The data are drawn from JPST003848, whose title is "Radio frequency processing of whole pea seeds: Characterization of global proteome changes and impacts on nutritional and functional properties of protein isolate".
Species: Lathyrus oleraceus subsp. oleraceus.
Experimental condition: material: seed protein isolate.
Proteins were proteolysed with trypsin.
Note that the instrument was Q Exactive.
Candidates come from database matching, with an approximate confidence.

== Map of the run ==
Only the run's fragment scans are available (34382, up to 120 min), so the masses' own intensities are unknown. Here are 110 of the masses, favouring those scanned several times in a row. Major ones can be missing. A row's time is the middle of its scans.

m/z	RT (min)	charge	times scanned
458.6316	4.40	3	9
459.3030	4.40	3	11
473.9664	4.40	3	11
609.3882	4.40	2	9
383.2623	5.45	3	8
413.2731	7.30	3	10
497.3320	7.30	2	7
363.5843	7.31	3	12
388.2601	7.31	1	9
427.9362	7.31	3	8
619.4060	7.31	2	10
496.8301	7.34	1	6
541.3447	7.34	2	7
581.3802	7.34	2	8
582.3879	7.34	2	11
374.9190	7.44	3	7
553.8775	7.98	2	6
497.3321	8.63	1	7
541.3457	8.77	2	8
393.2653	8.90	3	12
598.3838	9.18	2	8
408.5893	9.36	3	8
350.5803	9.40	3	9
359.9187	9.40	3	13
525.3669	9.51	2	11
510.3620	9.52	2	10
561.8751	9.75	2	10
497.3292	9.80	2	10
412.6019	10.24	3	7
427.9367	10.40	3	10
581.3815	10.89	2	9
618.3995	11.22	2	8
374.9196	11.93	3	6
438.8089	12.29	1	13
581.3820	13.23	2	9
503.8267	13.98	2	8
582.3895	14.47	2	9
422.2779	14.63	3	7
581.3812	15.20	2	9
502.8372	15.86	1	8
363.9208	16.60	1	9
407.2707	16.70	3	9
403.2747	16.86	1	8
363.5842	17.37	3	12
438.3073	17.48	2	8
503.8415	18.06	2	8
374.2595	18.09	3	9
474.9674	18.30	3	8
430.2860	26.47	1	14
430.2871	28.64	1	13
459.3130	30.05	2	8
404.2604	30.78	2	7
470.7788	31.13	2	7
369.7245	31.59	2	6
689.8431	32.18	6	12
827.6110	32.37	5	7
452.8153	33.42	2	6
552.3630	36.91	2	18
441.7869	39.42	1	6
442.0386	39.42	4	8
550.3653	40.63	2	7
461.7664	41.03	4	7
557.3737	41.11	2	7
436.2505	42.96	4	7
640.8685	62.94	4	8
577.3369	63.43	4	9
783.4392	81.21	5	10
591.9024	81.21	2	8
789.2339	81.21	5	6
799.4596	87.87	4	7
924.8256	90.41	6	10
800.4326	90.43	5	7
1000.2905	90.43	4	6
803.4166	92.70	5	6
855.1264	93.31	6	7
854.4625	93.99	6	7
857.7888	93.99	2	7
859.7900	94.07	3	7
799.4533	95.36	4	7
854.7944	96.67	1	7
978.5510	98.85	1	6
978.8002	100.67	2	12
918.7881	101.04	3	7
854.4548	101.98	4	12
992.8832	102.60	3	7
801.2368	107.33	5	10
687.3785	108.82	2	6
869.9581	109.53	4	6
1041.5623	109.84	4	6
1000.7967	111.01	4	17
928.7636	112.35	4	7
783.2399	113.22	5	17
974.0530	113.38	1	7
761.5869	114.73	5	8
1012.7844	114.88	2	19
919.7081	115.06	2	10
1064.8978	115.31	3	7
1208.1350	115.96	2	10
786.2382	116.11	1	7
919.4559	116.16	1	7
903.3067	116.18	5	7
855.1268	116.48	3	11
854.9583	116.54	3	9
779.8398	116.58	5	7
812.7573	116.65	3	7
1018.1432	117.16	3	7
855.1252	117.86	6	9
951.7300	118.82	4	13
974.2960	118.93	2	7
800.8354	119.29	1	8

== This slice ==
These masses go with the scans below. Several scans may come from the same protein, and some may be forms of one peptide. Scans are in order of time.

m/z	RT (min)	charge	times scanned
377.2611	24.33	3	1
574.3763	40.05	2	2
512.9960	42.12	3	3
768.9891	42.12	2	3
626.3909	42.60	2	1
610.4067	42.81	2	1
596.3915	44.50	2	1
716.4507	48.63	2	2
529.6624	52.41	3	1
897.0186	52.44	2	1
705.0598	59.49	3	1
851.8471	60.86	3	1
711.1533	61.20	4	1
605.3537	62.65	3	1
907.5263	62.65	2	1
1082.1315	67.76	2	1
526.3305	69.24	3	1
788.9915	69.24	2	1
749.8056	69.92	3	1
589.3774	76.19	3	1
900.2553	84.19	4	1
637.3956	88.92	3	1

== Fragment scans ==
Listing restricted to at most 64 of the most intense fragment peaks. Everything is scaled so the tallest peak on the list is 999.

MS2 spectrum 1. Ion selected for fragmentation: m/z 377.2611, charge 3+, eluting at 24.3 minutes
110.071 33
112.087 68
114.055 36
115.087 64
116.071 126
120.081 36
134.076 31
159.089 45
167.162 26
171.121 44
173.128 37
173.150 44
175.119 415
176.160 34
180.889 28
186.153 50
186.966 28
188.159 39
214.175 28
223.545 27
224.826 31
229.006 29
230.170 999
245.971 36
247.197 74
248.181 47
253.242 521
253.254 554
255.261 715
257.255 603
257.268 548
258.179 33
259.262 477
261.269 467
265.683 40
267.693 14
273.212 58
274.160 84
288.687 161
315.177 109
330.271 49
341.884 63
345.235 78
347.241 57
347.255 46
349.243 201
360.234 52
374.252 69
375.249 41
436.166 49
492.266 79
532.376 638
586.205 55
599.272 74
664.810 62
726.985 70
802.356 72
Peak labels: nothing assigned
Interpretation: not identified

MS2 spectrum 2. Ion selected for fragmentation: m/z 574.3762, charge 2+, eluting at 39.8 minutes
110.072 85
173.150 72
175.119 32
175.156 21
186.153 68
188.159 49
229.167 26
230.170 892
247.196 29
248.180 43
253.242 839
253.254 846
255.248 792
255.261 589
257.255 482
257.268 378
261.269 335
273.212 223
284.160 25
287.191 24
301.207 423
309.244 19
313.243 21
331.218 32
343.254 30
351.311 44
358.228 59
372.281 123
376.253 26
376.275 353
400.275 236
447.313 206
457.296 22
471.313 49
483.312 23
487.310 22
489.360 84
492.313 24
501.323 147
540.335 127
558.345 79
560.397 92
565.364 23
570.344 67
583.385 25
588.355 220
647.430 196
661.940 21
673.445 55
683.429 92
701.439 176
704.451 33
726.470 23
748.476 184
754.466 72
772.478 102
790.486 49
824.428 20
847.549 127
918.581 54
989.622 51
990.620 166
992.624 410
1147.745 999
Peak labels:
ion	m/z
y_1	376.275
y_2	447.313
y_3	560.397
y_4	647.430
y_5	748.476
y_6	847.549
b_1	301.207
b_2	400.275
b_3	501.323
b_4	588.355
b_5	701.439
b_6	772.478
b_3-H2O	483.312
b_4-H2O	570.344
b_5-H2O	683.429
b_6-H2O	754.466
a_1	273.212
a_2	372.281
a_5	673.445
p	1147.745
tag ion	230.170
Interpretation: (tmt)-AVTSLAK(tmt) (confidence 99%)
From: a variant or close relative of Eukaryotic translation initiation factor 3 subunit I (KIW84_011394, A0A9D5GUM0)

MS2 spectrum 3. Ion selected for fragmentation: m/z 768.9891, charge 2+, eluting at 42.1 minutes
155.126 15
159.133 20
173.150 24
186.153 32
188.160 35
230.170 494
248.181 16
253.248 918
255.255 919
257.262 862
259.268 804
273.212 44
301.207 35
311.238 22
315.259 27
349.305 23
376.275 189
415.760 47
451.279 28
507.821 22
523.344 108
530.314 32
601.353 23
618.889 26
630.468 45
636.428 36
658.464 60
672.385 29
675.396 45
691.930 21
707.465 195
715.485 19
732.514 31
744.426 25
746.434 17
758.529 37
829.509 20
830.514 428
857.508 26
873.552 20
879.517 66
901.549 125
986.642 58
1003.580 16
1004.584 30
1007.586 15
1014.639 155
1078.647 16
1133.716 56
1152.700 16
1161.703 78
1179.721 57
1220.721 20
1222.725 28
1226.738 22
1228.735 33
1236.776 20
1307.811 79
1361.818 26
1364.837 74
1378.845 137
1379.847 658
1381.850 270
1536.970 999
Peak labels:
ion	m/z
y_1	376.275
y_2	523.344
y_3	636.428
y_4	707.465
y_6	879.517
y_7	1236.776
y_7²⁺	618.889
b_1	301.207
b_2	658.464
b_3	715.485
b_4	830.514
b_4²⁺	415.760
b_5	901.549
b_5²⁺	451.279
b_6	1014.639
b_6²⁺	507.821
b_7	1161.703
a_1	273.212
a_2	630.468
a_5	873.552
a_6	986.642
a_7	1133.716
p	1536.970
tag ion	230.170
Interpretation: (tmt)-AK(tmt)GDALFK(tmt) (confidence 99%)
From: ABA-responsive protein ABR18 (Q06930)

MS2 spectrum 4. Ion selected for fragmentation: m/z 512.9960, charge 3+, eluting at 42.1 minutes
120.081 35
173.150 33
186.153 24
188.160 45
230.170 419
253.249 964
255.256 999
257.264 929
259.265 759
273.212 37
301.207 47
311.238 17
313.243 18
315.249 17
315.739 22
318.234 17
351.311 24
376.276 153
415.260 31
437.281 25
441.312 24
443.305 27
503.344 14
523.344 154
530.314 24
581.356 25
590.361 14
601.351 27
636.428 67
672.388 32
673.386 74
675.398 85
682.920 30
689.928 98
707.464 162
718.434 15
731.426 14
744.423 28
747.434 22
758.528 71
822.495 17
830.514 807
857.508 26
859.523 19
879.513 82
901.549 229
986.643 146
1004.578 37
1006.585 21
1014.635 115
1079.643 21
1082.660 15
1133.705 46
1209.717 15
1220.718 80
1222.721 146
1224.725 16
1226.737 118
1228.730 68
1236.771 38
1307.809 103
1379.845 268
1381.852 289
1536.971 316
The same neutral mass as scan 3, in a different charge state and at about the same time. Shared peaks include that scan's b_5, b_6, y_1, y_2, y_3, y_4, y_6 and y_7.
Peak labels:
ion	m/z
y_1	376.276
y_2	523.344
y_3	636.428
y_4	707.464
y_5	822.495
y_6	879.513
y_7	1236.771
b_1	301.207
b_4	830.514
b_5	901.549
b_6	1014.635
b_7²⁺	581.356
a_1	273.212
a_6	986.643
p	1536.971
K(tmt)GD internal	530.314
K(tmt)GDA internal	601.351
imm F	120.081
tag ion	230.170
Interpretation: (tmt)-AK(tmt)GDALFK(tmt) (confidence 99%)
From: ABA-responsive protein ABR18 (Q06930)

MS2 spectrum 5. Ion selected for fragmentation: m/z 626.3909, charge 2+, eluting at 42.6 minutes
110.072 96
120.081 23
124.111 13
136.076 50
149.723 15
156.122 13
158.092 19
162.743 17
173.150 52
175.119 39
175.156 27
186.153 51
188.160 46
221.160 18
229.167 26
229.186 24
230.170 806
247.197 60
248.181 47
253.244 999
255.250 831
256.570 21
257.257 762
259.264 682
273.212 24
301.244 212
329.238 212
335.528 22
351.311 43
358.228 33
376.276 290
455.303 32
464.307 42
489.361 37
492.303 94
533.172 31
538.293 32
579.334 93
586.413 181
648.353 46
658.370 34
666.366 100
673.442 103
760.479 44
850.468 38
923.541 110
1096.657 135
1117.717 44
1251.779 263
Peak labels:
ion	m/z
y_1	376.276
y_2	489.361
y_3	586.413
y_4	673.442
y_5	760.479
y_6	923.541
b_1	329.238
b_2	492.303
b_3	579.334
b_4	666.366
b_4-H2O	648.353
a_1	301.244
a_2	464.307
p	1251.779
imm Y	136.076
tag ion	230.170
Interpretation: (tmt)-VYSSPIK(tmt) (confidence 99%)
From: protein disulfide-isomerase (KIW84_058213, A0A9D4X5R9)

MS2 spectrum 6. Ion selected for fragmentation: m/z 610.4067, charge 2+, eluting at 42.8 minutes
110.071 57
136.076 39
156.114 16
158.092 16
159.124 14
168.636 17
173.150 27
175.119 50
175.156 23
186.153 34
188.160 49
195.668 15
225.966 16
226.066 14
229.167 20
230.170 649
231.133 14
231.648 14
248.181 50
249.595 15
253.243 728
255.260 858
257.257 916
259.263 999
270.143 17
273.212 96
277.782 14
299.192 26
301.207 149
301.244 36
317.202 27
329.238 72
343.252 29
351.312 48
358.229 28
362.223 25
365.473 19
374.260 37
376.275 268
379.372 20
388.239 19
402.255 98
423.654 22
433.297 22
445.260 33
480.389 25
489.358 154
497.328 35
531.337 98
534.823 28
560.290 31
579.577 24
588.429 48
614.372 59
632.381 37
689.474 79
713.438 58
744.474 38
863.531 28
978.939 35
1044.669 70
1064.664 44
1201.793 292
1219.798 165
Peak labels:
ion	m/z
y_1	376.275
y_2	489.358
y_3	588.429
y_4	689.474
b_1	317.202
b_3	531.337
b_4	632.381
b_4-H2O	614.372
b_5-H2O	713.438
p	1219.798
tag ion	230.170
Interpretation: (tmt)-SITTVIK(tmt) (confidence 35%) or (tmt)-SITTVLK(tmt) (confidence 35%)
Mass alone cannot separate the I and L versions.
From: Uncharacterized protein (KIW84_061836, A0A9D4W633), if the peptide is right

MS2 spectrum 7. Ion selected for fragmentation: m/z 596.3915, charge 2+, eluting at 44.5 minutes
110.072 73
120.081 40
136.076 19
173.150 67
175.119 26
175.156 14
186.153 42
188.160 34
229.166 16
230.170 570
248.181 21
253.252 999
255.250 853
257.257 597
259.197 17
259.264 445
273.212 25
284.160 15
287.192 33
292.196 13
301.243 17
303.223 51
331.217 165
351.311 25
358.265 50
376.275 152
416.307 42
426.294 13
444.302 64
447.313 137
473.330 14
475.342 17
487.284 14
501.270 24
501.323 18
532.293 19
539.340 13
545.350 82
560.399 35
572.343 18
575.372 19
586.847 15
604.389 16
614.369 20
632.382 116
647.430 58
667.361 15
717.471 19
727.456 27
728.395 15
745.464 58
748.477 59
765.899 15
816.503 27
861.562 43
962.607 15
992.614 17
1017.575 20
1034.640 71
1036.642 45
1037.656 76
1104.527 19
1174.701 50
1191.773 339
Peak labels:
ion	m/z
y_1	376.275
y_2	447.313
y_3	560.399
y_4	647.430
y_5	748.477
y_6	861.562
b_1	331.217
b_2	444.302
b_3	545.350
b_4	632.382
b_5	745.464
b_6	816.503
y_1-H2O	358.265
b_2-H2O	426.294
b_4-H2O	614.369
b_5-H2O	727.456
a_1	303.223
a_2	416.307
a_4	604.389
a_5	717.471
p	1191.773
tag ion	230.170
Interpretation: (tmt)-TITSLAK(tmt) (confidence 99%)
From: Eukaryotic translation initiation factor 3 subunit I (KIW84_011394, A0A9D5GUM0)

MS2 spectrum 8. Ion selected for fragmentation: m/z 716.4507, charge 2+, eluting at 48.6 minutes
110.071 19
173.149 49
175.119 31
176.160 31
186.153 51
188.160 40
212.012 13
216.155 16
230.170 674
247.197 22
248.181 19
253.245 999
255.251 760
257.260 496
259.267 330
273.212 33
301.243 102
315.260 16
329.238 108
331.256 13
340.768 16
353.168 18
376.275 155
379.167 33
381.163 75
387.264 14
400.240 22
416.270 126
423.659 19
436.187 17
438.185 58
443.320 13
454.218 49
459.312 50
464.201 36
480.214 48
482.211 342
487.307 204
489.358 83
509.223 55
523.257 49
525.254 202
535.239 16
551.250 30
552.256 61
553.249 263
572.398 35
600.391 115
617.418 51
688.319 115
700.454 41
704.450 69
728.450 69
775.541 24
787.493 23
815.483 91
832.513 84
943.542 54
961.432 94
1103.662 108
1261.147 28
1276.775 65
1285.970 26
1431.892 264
Peak labels:
ion	m/z
y_1	376.275
y_2	489.358
y_3	617.418
y_4	704.450
y_5	832.513
y_8	1103.662
b_1	329.238
b_2	416.270
b_3	487.307
b_4	600.391
b_5	728.450
b_6	815.483
b_7	943.542
a_1	301.243
a_3	459.312
a_4	572.398
a_5	700.454
p	1431.892
tag ion	230.170
Interpretation: (tmt)-VSALQSQLK(tmt) (confidence 99%)
From: ArsA/GET3 Anion-transporting ATPase-like domain-containing protein (KIW84_045090, A0A9D4XJF3)

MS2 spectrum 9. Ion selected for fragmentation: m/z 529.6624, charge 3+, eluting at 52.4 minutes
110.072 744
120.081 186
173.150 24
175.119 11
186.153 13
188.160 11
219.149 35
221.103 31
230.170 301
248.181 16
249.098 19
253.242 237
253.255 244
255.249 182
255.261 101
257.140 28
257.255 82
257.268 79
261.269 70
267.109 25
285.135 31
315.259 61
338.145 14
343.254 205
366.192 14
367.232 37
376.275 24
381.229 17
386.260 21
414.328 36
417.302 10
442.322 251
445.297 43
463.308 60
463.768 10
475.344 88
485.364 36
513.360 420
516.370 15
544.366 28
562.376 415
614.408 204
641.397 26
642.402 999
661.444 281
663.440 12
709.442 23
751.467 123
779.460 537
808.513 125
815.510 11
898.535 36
Peak labels:
ion	m/z
y_2	475.344
y_3	562.376
y_4	661.444
y_5	808.513
b_1	343.254
b_2	442.322
b_3	513.360
b_4	642.402
b_5	779.460
b_6²⁺	463.768
y_3-H2O	544.366
b_5-H2O²⁺	381.229
a_1	315.259
a_2	414.328
a_3	485.364
a_4	614.408
a_5	751.467
EH-H2O internal	249.098
HF-CO internal	257.140
EH internal	267.109
HF internal	285.135
AEH internal	338.145
SK(tmt)-CO internal	417.302
SK(tmt) internal	445.297
imm H	110.072
imm F	120.081
tag ion	230.170
Interpretation: (tmt)-LVAEHFVSK(tmt)V (confidence 99%)
From: Oxalate--CoA ligase (KIW84_012863, A0A9D5GWX9)

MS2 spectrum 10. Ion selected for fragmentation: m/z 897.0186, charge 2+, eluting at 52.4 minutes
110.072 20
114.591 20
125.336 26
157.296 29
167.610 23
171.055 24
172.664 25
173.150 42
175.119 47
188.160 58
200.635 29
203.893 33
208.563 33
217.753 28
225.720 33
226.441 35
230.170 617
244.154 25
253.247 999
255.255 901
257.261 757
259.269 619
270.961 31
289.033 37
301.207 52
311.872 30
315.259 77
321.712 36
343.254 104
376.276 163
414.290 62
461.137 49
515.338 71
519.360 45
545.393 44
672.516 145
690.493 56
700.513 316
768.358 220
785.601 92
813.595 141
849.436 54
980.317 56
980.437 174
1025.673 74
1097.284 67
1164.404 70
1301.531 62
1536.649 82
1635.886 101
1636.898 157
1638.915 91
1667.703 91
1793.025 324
Peak labels:
ion	m/z
y_1	376.276
y_4	768.358
y_6	980.437
b_1	343.254
b_2	700.513
b_3	813.595
b_5	1025.673
a_1	315.259
a_2	672.516
a_3	785.601
p	1793.025
tag ion	230.170
Interpretation: [+229.1629]-LK[+229.1629]LPDNC[+45.9877]EK[+229.1629] (confidence 90%)
From: Small heat shock protein, chloroplastic (HSP21, P09886)

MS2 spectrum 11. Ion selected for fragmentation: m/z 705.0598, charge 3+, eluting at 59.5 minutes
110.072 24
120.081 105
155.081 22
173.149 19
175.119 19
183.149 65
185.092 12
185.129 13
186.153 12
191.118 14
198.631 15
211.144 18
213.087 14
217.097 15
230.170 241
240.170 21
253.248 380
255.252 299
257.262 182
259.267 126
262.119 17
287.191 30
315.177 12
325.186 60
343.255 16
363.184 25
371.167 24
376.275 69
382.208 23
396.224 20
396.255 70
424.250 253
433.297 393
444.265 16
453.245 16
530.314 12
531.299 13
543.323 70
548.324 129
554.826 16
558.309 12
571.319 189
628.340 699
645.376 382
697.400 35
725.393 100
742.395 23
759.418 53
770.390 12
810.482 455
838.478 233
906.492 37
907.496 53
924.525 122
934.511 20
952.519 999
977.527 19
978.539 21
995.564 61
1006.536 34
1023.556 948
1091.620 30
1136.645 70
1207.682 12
Peak labels:
ion	m/z
y_1	376.275
y_2	433.297
y_3	548.324
y_4	645.376
y_5	759.418
y_6	906.492
y_7	977.527
b_1	287.191
b_2	424.250
b_3	571.319
b_4	628.340
b_5	725.393
b_6	838.478
b_7	952.519
b_8	1023.556
b_9	1136.645
b_10	1207.682
y_3-H2O	530.314
y_3-NH3	531.299
y_5-NH3	742.395
b_7-H2O	934.511
b_8-NH3	1006.536
a_2	396.255
a_3	543.323
a_5	697.400
a_6	810.482
a_7	924.525
a_8	995.564
GP internal	155.081
PI-CO internal	183.149
PD-CO internal	185.092
AL internal	185.129
PI internal	211.144
PD internal	213.087
FN internal	262.119
PIN internal	325.186
GPIN internal	382.208
PINA internal	396.224
imm H	110.072
imm F	120.081
tag ion	230.170
y_7 M+1	978.539
Interpretation: (tmt)-GHFGPINALAFNPDGK(tmt) (confidence 99%)
From: Eukaryotic translation initiation factor 3 subunit I (KIW84_011394, A0A9D5GUM0)

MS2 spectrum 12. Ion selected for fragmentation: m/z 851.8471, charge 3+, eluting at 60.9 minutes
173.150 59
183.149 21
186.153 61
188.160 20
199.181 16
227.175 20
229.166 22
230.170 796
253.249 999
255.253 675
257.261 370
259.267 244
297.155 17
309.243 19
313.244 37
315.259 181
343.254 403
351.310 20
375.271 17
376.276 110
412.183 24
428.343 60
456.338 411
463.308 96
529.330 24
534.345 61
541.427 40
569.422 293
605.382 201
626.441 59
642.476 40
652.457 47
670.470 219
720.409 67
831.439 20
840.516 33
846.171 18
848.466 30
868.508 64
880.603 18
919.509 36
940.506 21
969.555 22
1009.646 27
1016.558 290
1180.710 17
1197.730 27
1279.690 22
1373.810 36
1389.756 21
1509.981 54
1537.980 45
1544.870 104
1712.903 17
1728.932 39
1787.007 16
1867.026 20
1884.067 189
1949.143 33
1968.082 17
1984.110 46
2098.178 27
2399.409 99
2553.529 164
Peak labels:
ion	m/z
y_1	376.276
y_2	463.308
y_3	534.345
y_4	605.382
y_5	720.409
y_6	848.466
y_7	919.509
y_8	1016.558
y_9	1373.810
y_11	1544.870
y_13	1787.007
y_14	1884.067
y_16	2098.178
b_1	343.254
b_2	456.338
b_3	569.422
b_4	670.470
b_6	880.603
b_7	1009.646
b_9	1180.710
b_10	1537.980
b_14	1949.143
y_6-NH3	831.439
y_14-NH3	1867.026
y_15-NH3	1968.082
b_4-H2O	652.457
a_1	315.259
a_2	428.343
a_3	541.427
a_4	642.476
a_10	1509.981
p-NH3³⁺	846.171
p	2553.529
LL-CO internal	199.181
LL internal	227.175
PAQ internal	297.155
PAQD internal	412.183
GNK(tmt) internal	529.330
PLEGNK(tmt) internal	868.508
tag ion	230.170
Interpretation: (tmt)-LLLTPLEGNK(tmt)PAQDAASK(tmt) (confidence 99%)
From: Oxalate--CoA ligase (KIW84_012863, A0A9D5GWX9)

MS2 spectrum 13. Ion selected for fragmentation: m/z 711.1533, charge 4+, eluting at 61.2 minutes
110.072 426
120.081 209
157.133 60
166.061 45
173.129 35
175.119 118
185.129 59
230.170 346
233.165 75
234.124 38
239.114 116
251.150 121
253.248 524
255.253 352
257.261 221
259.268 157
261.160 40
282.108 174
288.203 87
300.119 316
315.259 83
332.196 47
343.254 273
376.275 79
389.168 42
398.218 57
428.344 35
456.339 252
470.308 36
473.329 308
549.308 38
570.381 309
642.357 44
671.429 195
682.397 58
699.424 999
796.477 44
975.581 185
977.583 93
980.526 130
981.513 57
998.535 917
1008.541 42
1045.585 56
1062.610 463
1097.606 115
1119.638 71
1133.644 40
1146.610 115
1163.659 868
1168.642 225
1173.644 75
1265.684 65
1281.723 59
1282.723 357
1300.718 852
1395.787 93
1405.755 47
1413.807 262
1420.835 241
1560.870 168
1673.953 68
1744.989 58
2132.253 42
Peak labels:
ion	m/z
y_1	376.275
y_2	473.329
y_7	975.581
y_8	1062.610
y_9	1163.659
y_10	1300.718
y_11	1413.807
y_12	1560.870
y_13	1673.953
y_14	1744.989
b_1	343.254
b_2	456.339
b_3	570.381
b_4	699.424
b_5	796.477
b_7	998.535
b_8	1097.606
b_9	1168.642
b_10	1281.723
y_8-NH3	1045.585
y_11-H2O	1395.787
b_4-NH3	682.397
b_7-H2O	980.526
b_7-NH3	981.513
a_1	315.259
a_2	428.344
a_4	671.429
AL-CO internal	157.133
AL internal	185.129
LF-CO internal	233.165
HT internal	239.114
LH internal	251.150
LF internal	261.160
PSD-H2O internal	282.108
PSD internal	300.119
ALF internal	332.196
FLH internal	398.218
imm H	110.072
imm F	120.081
tag ion	230.170
Interpretation: (tmt)-LINEPSDVALFLHTSGTTSRPK(tmt) (confidence 99%)
From: Oxalate--CoA ligase (KIW84_012863, A0A9D5GWX9)

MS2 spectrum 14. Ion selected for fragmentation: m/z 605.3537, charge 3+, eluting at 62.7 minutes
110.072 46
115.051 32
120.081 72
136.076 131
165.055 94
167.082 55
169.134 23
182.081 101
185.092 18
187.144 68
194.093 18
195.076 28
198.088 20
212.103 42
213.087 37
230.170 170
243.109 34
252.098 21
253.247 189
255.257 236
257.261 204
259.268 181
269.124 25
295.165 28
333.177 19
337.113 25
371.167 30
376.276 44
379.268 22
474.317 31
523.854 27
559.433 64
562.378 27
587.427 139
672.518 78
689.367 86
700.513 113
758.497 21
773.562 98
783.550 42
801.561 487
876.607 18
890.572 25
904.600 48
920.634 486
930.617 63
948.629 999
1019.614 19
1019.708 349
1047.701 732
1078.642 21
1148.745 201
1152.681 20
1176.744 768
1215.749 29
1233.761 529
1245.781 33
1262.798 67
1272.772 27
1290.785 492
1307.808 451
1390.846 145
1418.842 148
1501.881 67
Peak labels:
ion	m/z
y_1	182.081
y_2	295.165
b_1	587.427
b_2	700.513
b_3	801.561
b_4	948.629
b_5	1047.701
b_6	1176.744
b_7	1233.761
b_8	1290.785
b_9	1418.842
b_3-H2O	783.550
b_4-H2O	930.617
b_7-H2O	1215.749
b_8-H2O	1272.772
b_10-H2O	1501.881
a_1	559.433
a_2	672.518
a_3	773.562
a_4	920.634
a_5	1019.708
a_6	1148.745
a_9	1390.846
GG internal	115.051
GGQ internal	243.109
imm F	120.081
imm Y	136.076
tag ion	230.170
Interpretation: (tmt)-K(tmt)LTFVEGGQTLY (confidence 99%)
From: ABA-responsive protein ABR18 (Q06930)

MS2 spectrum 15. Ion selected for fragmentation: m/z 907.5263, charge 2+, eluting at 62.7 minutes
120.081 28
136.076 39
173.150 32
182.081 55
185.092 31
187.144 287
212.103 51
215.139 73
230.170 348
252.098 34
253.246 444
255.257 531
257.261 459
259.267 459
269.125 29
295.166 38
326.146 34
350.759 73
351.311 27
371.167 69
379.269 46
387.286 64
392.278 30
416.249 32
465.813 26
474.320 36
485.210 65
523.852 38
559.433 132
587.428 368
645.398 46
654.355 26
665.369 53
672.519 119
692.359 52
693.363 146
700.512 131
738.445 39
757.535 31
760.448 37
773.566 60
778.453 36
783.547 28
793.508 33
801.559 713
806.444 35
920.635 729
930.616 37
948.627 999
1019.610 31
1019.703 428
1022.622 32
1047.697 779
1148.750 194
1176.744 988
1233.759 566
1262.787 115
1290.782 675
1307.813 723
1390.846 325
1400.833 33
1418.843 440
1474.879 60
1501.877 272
Same neutral mass as scan 14, at another charge and at about the same time. Shared peaks include that scan's b_4, b_5, b_6, b_7, b_8, b_9, y_1 and y_2.
Peak labels:
ion	m/z
y_1	182.081
y_2	295.166
b_1	587.428
b_2	700.512
b_3	801.559
b_4	948.627
b_5	1047.697
b_6	1176.744
b_7	1233.759
b_8	1290.782
b_9	1418.843
b_10²⁺	760.448
b_3-H2O	783.547
b_4-H2O	930.616
b_9-H2O	1400.833
b_10-H2O	1501.877
a_1	559.433
a_2	672.519
a_3	773.566
a_4	920.635
a_5	1019.703
a_6	1148.750
a_8	1262.787
a_9	1390.846
LT-CO internal	187.144
LT internal	215.139
imm F	120.081
imm Y	136.076
tag ion	230.170
Interpretation: (tmt)-K(tmt)LTFVEGGQTLY (confidence 99%)
From: ABA-responsive protein ABR18 (Q06930)

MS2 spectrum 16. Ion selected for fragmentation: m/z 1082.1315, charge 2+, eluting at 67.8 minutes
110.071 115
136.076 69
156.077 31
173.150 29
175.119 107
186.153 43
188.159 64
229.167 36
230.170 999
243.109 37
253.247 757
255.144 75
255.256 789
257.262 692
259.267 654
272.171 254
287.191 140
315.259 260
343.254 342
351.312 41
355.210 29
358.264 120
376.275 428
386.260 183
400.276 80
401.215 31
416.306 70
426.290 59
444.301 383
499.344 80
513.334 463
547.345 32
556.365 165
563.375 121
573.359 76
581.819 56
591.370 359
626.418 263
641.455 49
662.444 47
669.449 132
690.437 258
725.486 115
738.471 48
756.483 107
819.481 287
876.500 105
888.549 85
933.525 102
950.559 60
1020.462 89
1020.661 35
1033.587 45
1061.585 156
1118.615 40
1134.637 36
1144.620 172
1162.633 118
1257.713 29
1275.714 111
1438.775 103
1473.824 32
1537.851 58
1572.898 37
Peak labels:
ion	m/z
y_1	376.275
y_2	513.334
y_3	626.418
y_4	725.486
y_5	888.549
y_11	1473.824
y_12	1572.898
b_1	343.254
b_2	444.301
b_3	591.370
b_4	690.437
b_5	819.481
b_6	876.500
b_7	933.525
b_8	1061.585
b_9	1162.633
b_10	1275.714
b_11	1438.775
b_12	1537.851
y_1-H2O	358.264
b_2-H2O	426.290
b_3-H2O	573.359
b_9-H2O	1144.620
b_10-H2O	1257.713
a_1	315.259
a_2	416.306
a_3	563.375
a_4	662.444
a_8	1033.587
a_9	1134.637
GGQ internal	243.109
imm H	110.071
imm Y	136.076
tag ion	230.170
Interpretation: (tmt)-LTFVEGGQTLYVLHK(tmt) (confidence 99%)
From: ABA-responsive protein ABR18 (Q06930)

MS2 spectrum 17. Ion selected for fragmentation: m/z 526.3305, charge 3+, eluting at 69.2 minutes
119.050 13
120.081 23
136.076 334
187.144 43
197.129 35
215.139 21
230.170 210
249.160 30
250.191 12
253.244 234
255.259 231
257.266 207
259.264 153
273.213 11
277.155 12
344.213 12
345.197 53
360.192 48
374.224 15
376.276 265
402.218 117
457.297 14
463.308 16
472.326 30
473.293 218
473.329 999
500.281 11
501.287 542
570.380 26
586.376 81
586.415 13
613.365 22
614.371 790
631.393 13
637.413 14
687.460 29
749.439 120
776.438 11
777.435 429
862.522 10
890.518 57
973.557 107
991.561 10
Peak labels:
ion	m/z
y_1	376.276
y_2	473.329
y_3	586.415
y_4	687.460
b_1	345.197
b_2	402.218
b_3	501.287
b_4	614.371
b_5	777.435
b_6	890.518
b_7	991.561
b_7-H2O	973.557
a_2	374.224
a_3	473.293
a_4	586.376
a_5	749.439
a_6	862.522
IT-CO internal	187.144
IT-H2O internal	197.129
IT internal	215.139
LY-CO internal	249.160
LY internal	277.155
imm Y	136.076
tag ion	230.170
Interpretation: (tmt)-DGVLYITIPK(tmt) (confidence 99%)
From: Small heat shock protein, chloroplastic (HSP21, P09886)

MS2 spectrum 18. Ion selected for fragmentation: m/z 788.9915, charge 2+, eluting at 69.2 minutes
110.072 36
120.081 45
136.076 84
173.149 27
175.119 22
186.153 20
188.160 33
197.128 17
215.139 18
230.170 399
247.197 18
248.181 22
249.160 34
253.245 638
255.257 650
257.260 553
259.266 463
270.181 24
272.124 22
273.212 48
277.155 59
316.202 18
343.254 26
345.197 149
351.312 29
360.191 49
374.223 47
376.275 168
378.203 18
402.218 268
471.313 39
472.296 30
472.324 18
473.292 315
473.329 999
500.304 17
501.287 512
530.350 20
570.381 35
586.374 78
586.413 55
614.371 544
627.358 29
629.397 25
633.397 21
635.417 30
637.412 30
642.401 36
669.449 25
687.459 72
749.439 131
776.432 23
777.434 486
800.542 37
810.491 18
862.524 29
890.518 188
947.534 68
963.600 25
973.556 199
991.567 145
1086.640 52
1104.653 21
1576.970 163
The same neutral mass as scan 17, in a different charge state and at about the same time. Shared peaks include that scan's b_4, b_5, b_6, b_7, y_1, y_2, y_3 and y_4.
Peak labels:
ion	m/z
y_1	376.275
y_2	473.329
y_3	586.413
y_4	687.459
y_5	800.542
y_6	963.600
b_1	345.197
b_2	402.218
b_3	501.287
b_4	614.371
b_5	777.434
b_6	890.518
b_7	991.567
b_8	1104.653
y_4-H2O	669.449
b_7-H2O	973.556
b_8-H2O	1086.640
a_2	374.223
a_3	473.292
a_4	586.374
a_5	749.439
a_6	862.524
p	1576.970
IT-H2O internal	197.128
IT internal	215.139
LY-CO internal	249.160
GVL internal	270.181
LY internal	277.155
YIT-H2O internal	360.191
YIT internal	378.203
imm Y	136.076
tag ion	230.170
Interpretation: (tmt)-DGVLYITIPK(tmt) (confidence 99%)
From: Small heat shock protein, chloroplastic (HSP21, P09886)

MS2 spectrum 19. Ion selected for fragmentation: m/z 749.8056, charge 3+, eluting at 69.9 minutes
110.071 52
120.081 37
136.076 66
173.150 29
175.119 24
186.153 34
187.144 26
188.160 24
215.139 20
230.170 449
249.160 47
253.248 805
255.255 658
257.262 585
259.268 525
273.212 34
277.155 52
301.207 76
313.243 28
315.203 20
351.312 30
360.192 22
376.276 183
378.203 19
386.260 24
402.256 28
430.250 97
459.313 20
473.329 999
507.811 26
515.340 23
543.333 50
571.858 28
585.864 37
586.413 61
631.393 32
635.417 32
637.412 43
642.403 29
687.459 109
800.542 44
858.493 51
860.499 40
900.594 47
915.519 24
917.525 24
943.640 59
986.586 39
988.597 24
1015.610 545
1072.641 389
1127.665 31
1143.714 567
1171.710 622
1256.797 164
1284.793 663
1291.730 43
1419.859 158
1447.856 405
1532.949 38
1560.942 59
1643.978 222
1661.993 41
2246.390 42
Against scan 17, this peptide measures about 670.43 Da heavier. Recurring here: scan 17's y_1, y_2, y_3 and y_4. Moved by the same mass: that scan's b_1 to 1015.610 (b_5 here), b_2 to 1072.641 (b_6 here), b_3 to 1171.710 (b_7 here), b_4 to 1284.793 (b_8 here), b_5 to 1447.856 (b_9 here).
Peak labels:
ion	m/z
y_1	376.276
y_2	473.329
y_3	586.413
y_4	687.459
y_5	800.542
b_1	301.207
b_2	430.250
b_3	543.333
b_4	900.594
b_5	1015.610
b_6	1072.641
b_7	1171.710
b_8	1284.793
b_9	1447.856
b_10	1560.942
b_11	1661.993
b_11-H2O	1643.978
a_1	273.212
a_2	402.256
a_3	515.340
a_7	1143.714
a_8	1256.797
a_9	1419.859
a_10	1532.949
IT-CO internal	187.144
IT internal	215.139
LY-CO internal	249.160
LY internal	277.155
YIT-H2O internal	360.192
YIT internal	378.203
imm Y	136.076
tag ion	230.170
Interpretation: (tmt)-AELK(tmt)DGVLYITIPK(tmt) (confidence 99%)
From: Small heat shock protein, chloroplastic (HSP21, P09886)

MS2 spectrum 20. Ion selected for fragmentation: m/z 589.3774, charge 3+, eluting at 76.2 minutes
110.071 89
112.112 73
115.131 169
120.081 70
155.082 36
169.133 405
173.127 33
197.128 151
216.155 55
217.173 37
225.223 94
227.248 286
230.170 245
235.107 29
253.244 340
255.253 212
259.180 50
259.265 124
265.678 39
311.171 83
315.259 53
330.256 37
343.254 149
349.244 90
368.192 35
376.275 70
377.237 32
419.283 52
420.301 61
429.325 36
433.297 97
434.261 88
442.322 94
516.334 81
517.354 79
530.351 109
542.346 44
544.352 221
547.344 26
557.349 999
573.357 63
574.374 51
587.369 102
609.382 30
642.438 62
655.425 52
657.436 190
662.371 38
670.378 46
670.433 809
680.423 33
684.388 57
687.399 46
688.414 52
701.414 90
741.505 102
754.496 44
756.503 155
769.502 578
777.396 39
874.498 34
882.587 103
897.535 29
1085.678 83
Peak labels:
ion	m/z
y_1	376.275
y_2	433.297
y_3	530.351
y_3²⁺	265.678
y_4	587.369
y_5	688.414
b_1	343.254
b_2	442.322
b_3	557.349
b_4	670.433
b_5	769.502
b_6	882.587
y_7-NH3²⁺	434.261
a_1	315.259
a_4	642.438
a_5	741.505
GP internal	155.082
PV-CO internal	169.133
PV internal	197.128
tag ion	230.170
Interpretation: (tmt)-LVDLVIPVTGPGK(tmt) (confidence 75%)

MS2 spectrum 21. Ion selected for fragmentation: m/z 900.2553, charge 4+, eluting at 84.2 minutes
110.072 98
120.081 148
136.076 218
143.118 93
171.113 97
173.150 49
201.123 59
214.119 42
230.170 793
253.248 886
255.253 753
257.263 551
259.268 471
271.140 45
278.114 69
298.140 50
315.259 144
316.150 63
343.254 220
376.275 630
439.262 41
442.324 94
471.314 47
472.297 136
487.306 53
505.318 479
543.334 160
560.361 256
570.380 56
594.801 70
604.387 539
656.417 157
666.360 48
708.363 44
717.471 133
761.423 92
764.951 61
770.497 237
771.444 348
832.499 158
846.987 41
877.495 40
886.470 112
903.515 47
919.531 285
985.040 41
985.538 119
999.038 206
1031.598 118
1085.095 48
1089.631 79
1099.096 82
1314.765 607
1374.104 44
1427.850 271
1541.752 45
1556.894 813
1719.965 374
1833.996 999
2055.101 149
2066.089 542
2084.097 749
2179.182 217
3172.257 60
Peak labels:
ion	m/z
y_1	376.275
y_2	505.318
y_3	604.387
y_4	717.471
y_5	832.499
y_6	919.531
y_8	1089.631
b_2	472.297
b_3	543.334
b_4	656.417
b_5	771.444
b_6	886.470
b_8	1314.765
b_9	1427.850
b_10	1556.894
b_11	1719.965
b_12	1833.996
b_13²⁺	999.038
b_14	2084.097
b_15²⁺	1099.096
y_2-H2O	487.306
b_14-H2O	2066.089
b_15-H2O	2179.182
GI-CO internal	143.118
GI internal	171.113
SI internal	201.123
VGG internal	214.119
GGVG internal	271.140
YN internal	278.114
ISD-H2O internal	298.140
ISD internal	316.150
imm Y	136.076
tag ion	230.170
Interpretation: (tmt)-VE(me)AIDDAK(tmt)LEYNYSIVGGVGISDIVEK(tmt) (confidence 45%)
From: a variant or close relative of ABA-responsive protein ABR18 (Q06930), if the peptide is right

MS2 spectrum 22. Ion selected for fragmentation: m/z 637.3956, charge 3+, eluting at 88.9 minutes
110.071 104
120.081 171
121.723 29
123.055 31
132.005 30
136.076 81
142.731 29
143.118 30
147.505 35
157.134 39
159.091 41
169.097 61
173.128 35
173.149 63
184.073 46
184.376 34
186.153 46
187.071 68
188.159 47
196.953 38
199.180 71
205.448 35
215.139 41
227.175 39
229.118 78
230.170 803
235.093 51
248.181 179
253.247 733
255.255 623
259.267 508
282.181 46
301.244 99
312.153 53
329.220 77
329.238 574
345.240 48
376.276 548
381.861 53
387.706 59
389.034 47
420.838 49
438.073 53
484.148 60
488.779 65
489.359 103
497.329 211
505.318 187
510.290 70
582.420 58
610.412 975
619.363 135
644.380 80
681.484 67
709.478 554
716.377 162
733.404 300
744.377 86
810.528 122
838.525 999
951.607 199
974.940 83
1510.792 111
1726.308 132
Peak labels:
ion	m/z
y_1	376.276
y_2	505.318
y_3	619.363
y_4	733.404
b_1	329.238
b_3	497.329
b_4	610.412
b_5	709.478
b_6	838.525
b_7	951.607
y_4-NH3	716.377
a_1	301.244
a_4	582.420
a_5	681.484
a_6	810.528
PA internal	169.097
IL-CO internal	199.180
IL internal	227.175
VE internal	229.118
PAL internal	282.181
PALVE internal	510.290
tag ion	230.170
Interpretation: (tmt)-VPALVEILINNEK(tmt) (confidence 99%)
From: FRIGIDA-like protein (KIW84_042558, A0A9D5AT76)

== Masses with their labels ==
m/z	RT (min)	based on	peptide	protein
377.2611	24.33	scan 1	unlabelled	-
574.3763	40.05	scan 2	(tmt)-AVTSLAK(tmt)	a variant or close relative of Eukaryotic translation initiation factor 3 subunit I (A0A9D5GUM0)
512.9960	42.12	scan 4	(tmt)-AK(tmt)GDALFK(tmt)	ABA-responsive protein ABR18 (Q06930)
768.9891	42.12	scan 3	(tmt)-AK(tmt)GDALFK(tmt)	ABA-responsive protein ABR18 (Q06930)
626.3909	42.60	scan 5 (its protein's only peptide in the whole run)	(tmt)-VYSSPIK(tmt)	protein disulfide-isomerase (A0A9D4X5R9) (rests on one peptide)
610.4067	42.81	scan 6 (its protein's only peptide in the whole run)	(tmt)-SITTVIK(tmt) (only a guess)	Uncharacterized protein (A0A9D4W633), if the peptide is right (rests on one peptide)
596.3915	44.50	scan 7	(tmt)-TITSLAK(tmt)	Eukaryotic translation initiation factor 3 subunit I (A0A9D5GUM0)
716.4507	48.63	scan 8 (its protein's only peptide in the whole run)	(tmt)-VSALQSQLK(tmt)	ArsA/GET3 Anion-transporting ATPase-like domain-containing protein (A0A9D4XJF3) (rests on one peptide)
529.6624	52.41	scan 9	(tmt)-LVAEHFVSK(tmt)V	Oxalate--CoA ligase (A0A9D5GWX9)
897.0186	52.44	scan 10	[+229.1629]-LK[+229.1629]LPDNC[+45.9877]EK[+229.1629]	HSP21
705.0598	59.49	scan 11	(tmt)-GHFGPINALAFNPDGK(tmt)	Eukaryotic translation initiation factor 3 subunit I (A0A9D5GUM0)
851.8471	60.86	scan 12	(tmt)-LLLTPLEGNK(tmt)PAQDAASK(tmt)	Oxalate--CoA ligase (A0A9D5GWX9)
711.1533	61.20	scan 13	(tmt)-LINEPSDVALFLHTSGTTSRPK(tmt)	Oxalate--CoA ligase (A0A9D5GWX9)
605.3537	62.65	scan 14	(tmt)-K(tmt)LTFVEGGQTLY	ABA-responsive protein ABR18 (Q06930)
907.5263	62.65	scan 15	(tmt)-K(tmt)LTFVEGGQTLY	ABA-responsive protein ABR18 (Q06930)
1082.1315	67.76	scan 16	(tmt)-LTFVEGGQTLYVLHK(tmt)	ABA-responsive protein ABR18 (Q06930)
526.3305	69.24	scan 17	(tmt)-DGVLYITIPK(tmt)	HSP21
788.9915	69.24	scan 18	(tmt)-DGVLYITIPK(tmt)	HSP21
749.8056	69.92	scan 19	(tmt)-AELK(tmt)DGVLYITIPK(tmt)	HSP21
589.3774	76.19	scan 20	(tmt)-LVDLVIPVTGPGK(tmt) (uncertain)	-
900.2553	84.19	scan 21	(tmt)-VE(me)AIDDAK(tmt)LEYNYSIVGGVGISDIVEK(tmt) (only a guess)	a variant or close relative of ABA-responsive protein ABR18 (Q06930), if the peptide is right
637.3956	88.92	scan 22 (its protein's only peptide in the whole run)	(tmt)-VPALVEILINNEK(tmt)	FRIGIDA-like protein (A0A9D5AT76) (rests on one peptide)

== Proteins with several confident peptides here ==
- Scans 2, 7 and 11: 3 peptides of Eukaryotic translation initiation factor 3 subunit I (KIW84_011394, A0A9D5GUM0) or of its close relatives.
- Scans 3, 4, 14, 15 and 16: 3 peptides of ABA-responsive protein ABR18 (Q06930). These scans cover residues 55-70 and 138-145 of its 158 residues. Scan 21 may belong here too.
- Scans 9, 12 and 13: 3 peptides of Oxalate--CoA ligase (KIW84_012863, A0A9D5GWX9). These scans cover residues 106-123, 164-185 and 512-521 of its 521 residues.
- Scans 10, 17, 18 and 19: 3 peptides of Small heat shock protein, chloroplastic (HSP21, P09886). These scans cover residues 193-201 and 206-219 of its 232 residues.